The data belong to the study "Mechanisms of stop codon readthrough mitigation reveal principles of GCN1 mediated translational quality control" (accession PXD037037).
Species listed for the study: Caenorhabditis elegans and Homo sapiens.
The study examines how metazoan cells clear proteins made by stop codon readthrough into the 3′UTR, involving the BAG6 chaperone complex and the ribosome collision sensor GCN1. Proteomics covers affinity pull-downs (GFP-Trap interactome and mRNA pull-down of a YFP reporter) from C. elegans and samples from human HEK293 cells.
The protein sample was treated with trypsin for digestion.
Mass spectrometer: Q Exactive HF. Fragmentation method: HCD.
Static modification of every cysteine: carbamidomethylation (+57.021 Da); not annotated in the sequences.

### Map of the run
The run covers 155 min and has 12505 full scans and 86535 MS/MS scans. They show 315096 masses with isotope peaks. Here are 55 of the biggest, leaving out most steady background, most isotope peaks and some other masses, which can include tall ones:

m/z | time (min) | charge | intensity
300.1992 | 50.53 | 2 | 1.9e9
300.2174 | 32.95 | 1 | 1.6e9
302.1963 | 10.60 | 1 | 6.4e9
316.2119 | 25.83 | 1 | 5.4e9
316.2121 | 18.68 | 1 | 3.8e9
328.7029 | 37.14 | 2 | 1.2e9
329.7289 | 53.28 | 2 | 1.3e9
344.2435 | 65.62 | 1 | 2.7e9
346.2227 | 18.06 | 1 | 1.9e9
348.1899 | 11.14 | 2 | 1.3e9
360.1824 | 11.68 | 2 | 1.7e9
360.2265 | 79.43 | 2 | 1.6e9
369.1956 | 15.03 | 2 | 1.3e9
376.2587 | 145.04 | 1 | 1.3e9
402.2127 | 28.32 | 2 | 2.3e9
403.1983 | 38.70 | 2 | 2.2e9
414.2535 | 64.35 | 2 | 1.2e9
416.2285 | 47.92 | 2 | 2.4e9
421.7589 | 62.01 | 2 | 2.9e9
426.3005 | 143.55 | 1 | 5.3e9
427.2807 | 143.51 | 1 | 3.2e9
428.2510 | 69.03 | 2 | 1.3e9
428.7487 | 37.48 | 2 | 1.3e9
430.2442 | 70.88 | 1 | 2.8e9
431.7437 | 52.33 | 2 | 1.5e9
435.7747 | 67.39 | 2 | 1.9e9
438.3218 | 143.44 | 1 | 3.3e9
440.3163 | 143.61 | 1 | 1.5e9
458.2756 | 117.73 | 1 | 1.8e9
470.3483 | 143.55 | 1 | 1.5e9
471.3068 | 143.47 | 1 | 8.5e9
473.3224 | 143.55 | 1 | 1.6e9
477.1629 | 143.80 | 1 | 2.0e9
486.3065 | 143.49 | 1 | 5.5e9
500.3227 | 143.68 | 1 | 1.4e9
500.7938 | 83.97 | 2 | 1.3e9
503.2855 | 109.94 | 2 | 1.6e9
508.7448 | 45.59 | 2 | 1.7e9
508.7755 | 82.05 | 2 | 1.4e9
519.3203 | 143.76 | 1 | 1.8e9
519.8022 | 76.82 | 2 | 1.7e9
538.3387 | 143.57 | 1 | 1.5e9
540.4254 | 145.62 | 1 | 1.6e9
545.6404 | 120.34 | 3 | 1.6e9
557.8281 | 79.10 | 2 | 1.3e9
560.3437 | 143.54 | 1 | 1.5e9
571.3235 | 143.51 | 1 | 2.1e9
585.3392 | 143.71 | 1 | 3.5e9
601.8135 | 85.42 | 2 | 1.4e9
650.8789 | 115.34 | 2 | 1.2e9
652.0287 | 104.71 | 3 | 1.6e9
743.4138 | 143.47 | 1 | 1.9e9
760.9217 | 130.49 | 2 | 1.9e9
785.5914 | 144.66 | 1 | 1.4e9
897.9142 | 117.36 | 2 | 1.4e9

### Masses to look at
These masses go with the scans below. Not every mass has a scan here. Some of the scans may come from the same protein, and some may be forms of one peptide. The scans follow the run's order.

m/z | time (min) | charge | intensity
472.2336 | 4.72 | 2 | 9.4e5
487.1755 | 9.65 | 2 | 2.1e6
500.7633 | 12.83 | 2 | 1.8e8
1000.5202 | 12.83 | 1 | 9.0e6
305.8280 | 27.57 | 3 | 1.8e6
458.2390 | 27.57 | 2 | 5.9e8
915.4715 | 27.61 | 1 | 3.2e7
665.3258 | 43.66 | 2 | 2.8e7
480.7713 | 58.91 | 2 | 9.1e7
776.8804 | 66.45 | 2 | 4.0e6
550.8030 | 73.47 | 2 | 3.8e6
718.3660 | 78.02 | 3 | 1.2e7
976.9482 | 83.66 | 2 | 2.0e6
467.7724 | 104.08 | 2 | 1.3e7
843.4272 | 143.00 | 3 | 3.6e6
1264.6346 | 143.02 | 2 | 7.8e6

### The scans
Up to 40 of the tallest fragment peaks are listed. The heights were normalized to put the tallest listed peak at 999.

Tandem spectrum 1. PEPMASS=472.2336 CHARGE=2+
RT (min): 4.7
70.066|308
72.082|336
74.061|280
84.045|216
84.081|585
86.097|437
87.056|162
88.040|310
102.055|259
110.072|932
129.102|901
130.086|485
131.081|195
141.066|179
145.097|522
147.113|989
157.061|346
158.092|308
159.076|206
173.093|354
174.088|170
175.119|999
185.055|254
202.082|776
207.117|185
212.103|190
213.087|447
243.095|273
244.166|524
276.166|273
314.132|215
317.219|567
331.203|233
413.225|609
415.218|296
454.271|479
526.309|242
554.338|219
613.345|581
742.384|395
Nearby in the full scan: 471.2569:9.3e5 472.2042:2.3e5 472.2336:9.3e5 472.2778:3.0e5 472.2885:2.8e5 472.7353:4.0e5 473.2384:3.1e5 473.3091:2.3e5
Matched peaks:
175.119 → y1 +R
276.166 → y2 +T
413.225 → y3 +H
526.309 → y4 +I
613.345 → y5 +S
742.384 → y6 +E
202.082 → b2 +SN
158.092 → y1-NH3
185.055 → b2-NH3
174.088 → a2
74.061 → imm(T)
84.045 → imm(E-H2O)
86.097 → imm(L/I)
87.056 → imm(N)
102.055 → imm(E)
110.072 → imm(H)
Proposed sequence: SNESIHTR
Confidence in the match: secure
Protein: Uncharacterized protein B0464.6 (B0464.6, Q03564)

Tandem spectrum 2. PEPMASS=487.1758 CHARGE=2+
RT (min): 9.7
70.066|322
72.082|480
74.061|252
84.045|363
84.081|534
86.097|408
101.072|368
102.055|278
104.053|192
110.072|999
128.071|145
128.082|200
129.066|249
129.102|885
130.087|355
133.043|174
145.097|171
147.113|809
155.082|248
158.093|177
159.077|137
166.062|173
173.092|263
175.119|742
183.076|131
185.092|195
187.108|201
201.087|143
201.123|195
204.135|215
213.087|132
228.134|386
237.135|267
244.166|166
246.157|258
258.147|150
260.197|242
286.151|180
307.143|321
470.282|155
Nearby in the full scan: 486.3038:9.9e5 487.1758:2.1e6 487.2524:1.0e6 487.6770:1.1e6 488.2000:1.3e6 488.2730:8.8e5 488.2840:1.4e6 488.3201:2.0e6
Matched peaks:
147.113 → y1 +K
307.143 → y2 +C
129.102 → y1-H2O
130.087 → y1-NH3
213.087 → b2-CH4SO
74.061 → imm(T)
84.045 → imm(E-H2O)
84.081 → imm(K-NH3)
102.055 → imm(E)
104.053 → imm(M)
133.043 → imm(C(cam))
Proposed sequence: M[+15.9949]ECTECK
Confidence in the match: probable
Protein: Large ribosomal subunit protein eL42 (rpl-36A, P48166)

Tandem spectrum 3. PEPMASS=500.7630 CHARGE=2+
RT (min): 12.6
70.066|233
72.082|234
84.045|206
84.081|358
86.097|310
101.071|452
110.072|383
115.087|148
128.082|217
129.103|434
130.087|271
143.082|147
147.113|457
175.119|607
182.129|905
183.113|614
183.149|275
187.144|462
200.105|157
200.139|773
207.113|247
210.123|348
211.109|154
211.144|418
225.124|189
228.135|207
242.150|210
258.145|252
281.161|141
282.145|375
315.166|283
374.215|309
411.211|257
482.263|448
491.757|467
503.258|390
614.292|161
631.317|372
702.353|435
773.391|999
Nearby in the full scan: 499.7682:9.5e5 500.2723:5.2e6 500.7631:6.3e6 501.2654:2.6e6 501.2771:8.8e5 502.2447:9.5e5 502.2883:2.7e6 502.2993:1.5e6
Matched peaks:
175.119 → y1 +R
374.215 → y3 +AQ
503.258 → y4 +E
631.317 → y5 +Q
702.353 → y6 +A
773.391 → y7 +A
228.135 → b2 +QV
614.292 → y5-NH3
210.123 → b2-H2O
211.109 → b2-NH3
281.161 → b3-H2O
282.145 → b3-NH3
101.071 → a1
200.139 → a2
491.757 → prec-H2O++
115.087 → int AA-CO
143.082 → int AA
200.105 → int AQ
242.150 → int VAA
72.082 → imm(V)
84.045 → imm(E-H2O)
Proposed sequence: QVAAQEAQR
Confidence in the match: secure
Protein: Mitochondrial prohibitin complex protein 2 (phb-2, P50093)

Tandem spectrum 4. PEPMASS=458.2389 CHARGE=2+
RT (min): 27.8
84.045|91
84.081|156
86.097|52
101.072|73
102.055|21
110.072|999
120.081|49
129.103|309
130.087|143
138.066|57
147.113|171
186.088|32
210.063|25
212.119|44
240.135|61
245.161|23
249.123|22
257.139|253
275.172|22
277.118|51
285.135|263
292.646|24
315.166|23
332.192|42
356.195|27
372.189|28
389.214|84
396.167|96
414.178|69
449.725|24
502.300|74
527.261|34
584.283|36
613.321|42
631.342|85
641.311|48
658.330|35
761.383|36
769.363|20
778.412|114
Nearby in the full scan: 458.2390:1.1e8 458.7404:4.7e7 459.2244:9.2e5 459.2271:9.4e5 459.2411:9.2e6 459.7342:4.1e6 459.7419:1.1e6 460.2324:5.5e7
Matched peaks:
147.113 → y1 +K
275.172 → y2 +Q
332.192 → y3 +G
389.214 → y4 +G
502.300 → y5 +L
631.342 → y6 +E
778.412 → y7 +F
285.135 → b2 +HF
414.178 → b3 +E
527.261 → b4 +L
584.283 → b5 +G
292.646 → b5++
641.311 → b6 +G
769.363 → b7 +Q
129.103 → y1-H2O
130.087 → y1-NH3
315.166 → y3-NH3
372.189 → y4-NH3
761.383 → y7-NH3
396.167 → b3-H2O
257.139 → a2
449.725 → prec-NH3++
186.088 → int GQ
249.123 → int FE-CO
277.118 → int FE
356.195 → int LGGQ
84.045 → imm(E-H2O)
84.081 → imm(K-NH3)
86.097 → imm(L/I)
101.072 → imm(Q)
102.055 → imm(E)
110.072 → imm(H)
120.081 → imm(F)
Proposed sequence: HFELGGQK
Confidence in the match: secure
Protein: Large ribosomal subunit protein eL42 (rpl-36A, P48166)

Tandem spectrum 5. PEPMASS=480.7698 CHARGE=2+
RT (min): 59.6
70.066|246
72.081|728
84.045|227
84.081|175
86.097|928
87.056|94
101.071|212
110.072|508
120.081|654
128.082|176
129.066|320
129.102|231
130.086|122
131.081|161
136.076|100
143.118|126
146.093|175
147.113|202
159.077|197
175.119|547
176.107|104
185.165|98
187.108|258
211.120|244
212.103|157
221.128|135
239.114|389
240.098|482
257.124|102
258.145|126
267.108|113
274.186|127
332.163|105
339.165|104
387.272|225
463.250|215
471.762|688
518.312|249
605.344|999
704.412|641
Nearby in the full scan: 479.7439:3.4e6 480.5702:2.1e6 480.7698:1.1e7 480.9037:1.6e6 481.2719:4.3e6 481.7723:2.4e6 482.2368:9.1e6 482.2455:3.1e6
Matched peaks:
175.119 → y1 +R
274.186 → y2 +V
387.272 → y3 +L
518.312 → y4 +M
605.344 → y5 +S
704.412 → y6 +V
257.124 → b2 +QQ
239.114 → b2-H2O
240.098 → b2-NH3
339.165 → b3-NH3
101.071 → a1
471.762 → prec-H2O++
187.108 → int VS
332.163 → int SML
72.081 → imm(V)
84.045 → imm(Q-NH3)
86.097 → imm(L/I)
Proposed sequence: QQVSMLVR
Confidence in the match: secure
Protein: Mitochondrial prohibitin complex protein 2 (phb-2, P50093)

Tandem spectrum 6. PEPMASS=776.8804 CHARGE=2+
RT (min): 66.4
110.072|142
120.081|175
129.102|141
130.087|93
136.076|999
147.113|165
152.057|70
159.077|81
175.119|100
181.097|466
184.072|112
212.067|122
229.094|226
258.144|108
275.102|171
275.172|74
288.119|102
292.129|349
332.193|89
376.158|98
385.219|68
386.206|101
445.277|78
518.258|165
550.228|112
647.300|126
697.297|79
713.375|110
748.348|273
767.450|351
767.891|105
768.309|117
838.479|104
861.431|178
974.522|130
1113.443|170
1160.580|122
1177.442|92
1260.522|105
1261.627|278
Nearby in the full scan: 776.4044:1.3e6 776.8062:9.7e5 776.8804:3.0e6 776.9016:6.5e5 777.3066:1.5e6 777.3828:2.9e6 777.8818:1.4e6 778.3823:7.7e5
Matched peaks:
147.113 → y1 +K
275.172 → y2 +Q
518.258 → y4 +DQ
647.300 → y5 +E
748.348 → y6 +T
861.431 → y7 +L
974.522 → y8 +L
1160.580 → y10 +GE
1261.627 → y11 +T
292.129 → b2 +YQ
129.102 → y1-H2O
130.087 → y1-NH3
258.144 → y2-NH3
385.219 → y3-H2O
386.206 → y3-NH3
275.102 → b2-NH3
159.077 → int TG
288.119 → int TGE
136.076 → imm(Y)
Proposed sequence: YQTGELLTEDQQK
Confidence in the match: secure
Protein: Uncharacterized protein B0464.6 (B0464.6, Q03564)

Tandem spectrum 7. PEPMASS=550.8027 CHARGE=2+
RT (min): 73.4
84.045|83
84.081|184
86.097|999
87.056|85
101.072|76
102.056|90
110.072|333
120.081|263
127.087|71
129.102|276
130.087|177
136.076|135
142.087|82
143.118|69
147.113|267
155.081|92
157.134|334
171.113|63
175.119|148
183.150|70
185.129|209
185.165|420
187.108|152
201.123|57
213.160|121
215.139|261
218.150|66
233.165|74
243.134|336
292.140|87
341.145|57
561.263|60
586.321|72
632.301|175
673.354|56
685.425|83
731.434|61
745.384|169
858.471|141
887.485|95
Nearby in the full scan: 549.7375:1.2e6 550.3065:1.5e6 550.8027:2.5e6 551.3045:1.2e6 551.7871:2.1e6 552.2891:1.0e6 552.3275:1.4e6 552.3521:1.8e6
Matched peaks:
175.119 → y1 +R
561.263 → y4 +QEE
632.301 → y5 +A
745.384 → y6 +L
858.471 → y7 +I
243.134 → b2 +LE
215.139 → a2
84.045 → imm(E-H2O)
86.097 → imm(L/I)
101.072 → imm(Q)
102.056 → imm(E)
Proposed sequence: LEILAQEER
Confidence in the match: secure
Protein: Protein containing ALS2cr12 (ALS2CR12) signature (pals-38, Q18826)

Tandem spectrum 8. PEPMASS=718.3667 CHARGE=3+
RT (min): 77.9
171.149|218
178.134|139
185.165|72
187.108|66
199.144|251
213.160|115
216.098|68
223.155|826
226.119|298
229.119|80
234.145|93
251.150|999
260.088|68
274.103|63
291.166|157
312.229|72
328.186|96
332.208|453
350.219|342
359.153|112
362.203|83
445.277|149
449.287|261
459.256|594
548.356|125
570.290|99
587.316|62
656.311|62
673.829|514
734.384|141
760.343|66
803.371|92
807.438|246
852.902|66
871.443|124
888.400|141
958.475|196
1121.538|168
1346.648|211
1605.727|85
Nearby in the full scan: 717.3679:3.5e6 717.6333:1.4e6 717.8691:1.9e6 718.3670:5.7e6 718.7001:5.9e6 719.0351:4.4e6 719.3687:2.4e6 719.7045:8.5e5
Matched peaks:
234.145 → y2 +SK
291.166 → y3 +G
362.203 → y4 +A
459.256 → y5 +P
587.316 → y6 +Q
734.384 → y7 +F
871.443 → y8 +H
958.475 → y9 +S
1121.538 → y10 +Y
1346.648 → y12 +PQ
673.829 → y12++
1605.727 → y15 +SGD
803.371 → y15++
852.902 → y16++ +V
251.150 → b2 +HL
350.219 → b3 +V
449.287 → b4 +V
548.356 → b5 +V
807.438 → b8 +SGD
570.290 → y6-NH3
332.208 → b3-H2O
223.155 → a2
171.149 → int VV-CO
185.165 → int LV-CO
187.108 → int VS
199.144 → int VV
213.160 → int LV
216.098 → int AGS
226.119 → int PQ
260.088 → int SGD
312.229 → int LVV
760.343 → int PQYSHF
Proposed sequence: HLVVVSGDPQYSHFQPAGSK
Confidence in the match: secure
Protein: CABIT domain-containing protein (lin-24, Q17410)

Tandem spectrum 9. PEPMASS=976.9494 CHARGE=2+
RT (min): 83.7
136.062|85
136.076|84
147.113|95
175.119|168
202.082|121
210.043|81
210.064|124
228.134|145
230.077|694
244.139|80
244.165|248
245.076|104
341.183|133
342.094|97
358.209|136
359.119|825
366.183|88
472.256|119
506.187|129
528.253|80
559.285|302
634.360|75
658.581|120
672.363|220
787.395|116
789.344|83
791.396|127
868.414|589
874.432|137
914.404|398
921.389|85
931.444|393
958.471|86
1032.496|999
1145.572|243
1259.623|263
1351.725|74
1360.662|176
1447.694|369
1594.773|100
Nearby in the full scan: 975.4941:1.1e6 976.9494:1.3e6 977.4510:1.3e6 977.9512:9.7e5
Matched peaks:
147.113 → y1 +K
244.165 → y2 +P
358.209 → y3 +N
472.256 → y4 +N
559.285 → y5 +S
672.363 → y6 +I
787.395 → y7 +D
874.432 → y8 +S
931.444 → y9 +G
1032.496 → y10 +T
1145.572 → y11 +I
1259.623 → y12 +N
1360.662 → y13 +T
1447.694 → y14 +S
1594.773 → y15 +F
230.077 → b2 +ND
359.119 → b3 +E
506.187 → b4 +F
921.389 → b8
341.183 → y3-NH3
342.094 → b3-NH3
202.082 → a2
228.134 → int NI
245.076 → int DE
Proposed sequence: NDEFSTNITGSDISNNPK
Confidence in the match: secure
Protein: Piwi-like protein (sago-1, A0A0T7CIX3)

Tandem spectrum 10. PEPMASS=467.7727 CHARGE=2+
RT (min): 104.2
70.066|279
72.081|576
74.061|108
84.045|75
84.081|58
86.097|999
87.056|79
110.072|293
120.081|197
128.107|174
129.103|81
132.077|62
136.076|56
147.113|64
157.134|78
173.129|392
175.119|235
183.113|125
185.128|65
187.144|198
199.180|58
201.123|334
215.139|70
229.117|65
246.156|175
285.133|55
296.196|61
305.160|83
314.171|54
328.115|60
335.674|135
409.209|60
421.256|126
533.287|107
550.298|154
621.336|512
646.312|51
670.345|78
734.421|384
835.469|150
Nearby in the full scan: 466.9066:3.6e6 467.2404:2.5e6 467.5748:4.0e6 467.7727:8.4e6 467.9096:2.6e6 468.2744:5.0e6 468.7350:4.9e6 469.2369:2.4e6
Matched peaks:
175.119 → y1 +R
421.256 → y3 +VF
550.298 → y4 +E
621.336 → y5 +A
734.421 → y6 +I
835.469 → y7 +T
201.123 → b2 +VT
305.160 → y2-NH3
183.113 → b2-H2O
296.196 → b3-H2O
173.129 → a2
157.134 → int IA-CO
185.128 → int IA
187.144 → int TI-CO
215.139 → int TI
229.117 → int EV
314.171 → int IAE
72.081 → imm(V)
74.061 → imm(T)
84.045 → imm(E-H2O)
86.097 → imm(L/I)
120.081 → imm(F)
Proposed sequence: VTIAEVFR
Confidence in the match: secure
Protein: CABIT domain-containing protein (lin-24, Q17410)

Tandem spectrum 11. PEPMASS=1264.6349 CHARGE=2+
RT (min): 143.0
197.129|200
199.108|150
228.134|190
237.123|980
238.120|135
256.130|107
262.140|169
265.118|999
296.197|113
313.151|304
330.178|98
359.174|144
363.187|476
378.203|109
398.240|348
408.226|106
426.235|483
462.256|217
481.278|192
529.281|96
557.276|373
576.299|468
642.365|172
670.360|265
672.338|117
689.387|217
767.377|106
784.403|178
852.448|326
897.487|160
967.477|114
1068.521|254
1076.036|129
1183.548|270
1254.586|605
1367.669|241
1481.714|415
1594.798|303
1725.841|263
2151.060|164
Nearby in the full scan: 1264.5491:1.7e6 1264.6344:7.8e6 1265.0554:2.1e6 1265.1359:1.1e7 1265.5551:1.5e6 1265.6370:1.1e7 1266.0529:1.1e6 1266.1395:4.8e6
Matched peaks:
262.140 → y2 +DK
363.187 → y3 +T
462.256 → y4 +V
689.387 → y6 +LN
852.448 → y7 +Y
967.477 → y8 +D
1068.521 → y9 +T
1183.548 → y10 +D
1254.586 → y11 +A
1367.669 → y12 +I
1481.714 → y13 +N
1594.798 → y14 +L
1725.841 → y15 +M
2151.060 → y20
1076.036 → y20++
265.118 → b2 +TY
378.203 → b3 +L
576.299 → b5 +PT
672.338 → b7-H2O
237.123 → a2
199.108 → int PT
228.134 → int LN
238.120 → int PTG-H2O
256.130 → int PTG
313.151 → int PTGG
359.174 → int MLN
426.235 → int PTGGL
557.276 → int PTGGLM
Proposed sequence: TYLPTGGLMLNIADTDYLNVTDK
Confidence in the match: secure
Protein: Mitochondrial prohibitin complex protein 2 (phb-2, P50093)

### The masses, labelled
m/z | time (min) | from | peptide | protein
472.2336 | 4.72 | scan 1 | SNESIHTR | B0464.6
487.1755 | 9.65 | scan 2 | M[+15.9949]ECTECK | rpl-36A
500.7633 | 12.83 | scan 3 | QVAAQEAQR | phb-2
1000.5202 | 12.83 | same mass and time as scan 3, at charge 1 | QVAAQEAQR | phb-2
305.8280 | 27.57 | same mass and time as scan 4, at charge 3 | HFELGGQK | rpl-36A
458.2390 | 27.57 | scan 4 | HFELGGQK | rpl-36A
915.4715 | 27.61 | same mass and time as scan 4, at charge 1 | HFELGGQK | rpl-36A
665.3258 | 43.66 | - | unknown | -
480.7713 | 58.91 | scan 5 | QQVSMLVR | phb-2
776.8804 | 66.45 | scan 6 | YQTGELLTEDQQK | B0464.6
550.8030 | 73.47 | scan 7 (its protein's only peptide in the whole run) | LEILAQEER | pals-38 (rests on one peptide)
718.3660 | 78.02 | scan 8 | HLVVVSGDPQYSHFQPAGSK | lin-24
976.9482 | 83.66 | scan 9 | NDEFSTNITGSDISNNPK | sago-1
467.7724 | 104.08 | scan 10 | VTIAEVFR | lin-24
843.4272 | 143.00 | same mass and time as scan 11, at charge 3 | TYLPTGGLMLNIADTDYLNVTDK | phb-2
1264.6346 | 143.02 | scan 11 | TYLPTGGLMLNIADTDYLNVTDK | phb-2

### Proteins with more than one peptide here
- Scans 1 and 6: 2 peptides of Uncharacterized protein B0464.6 (B0464.6, Q03564). These scans cover residues 229-236 and 381-393 of its 643 residues.
- Scans 2 and 4: 2 peptides of Large ribosomal subunit protein eL42 (rpl-36A, P48166). These scans cover residues 71-77 and 89-96 of its 105 residues.
- Scans 3, 5 and 11: 3 peptides of Mitochondrial prohibitin complex protein 2 (phb-2, P50093). These scans cover residues 157-164, 200-208 and 270-292 of its 294 residues.
- Scans 8 and 10: 2 peptides of CABIT domain-containing protein (lin-24, Q17410). These scans cover residues 48-67 and 206-213 of its 271 residues.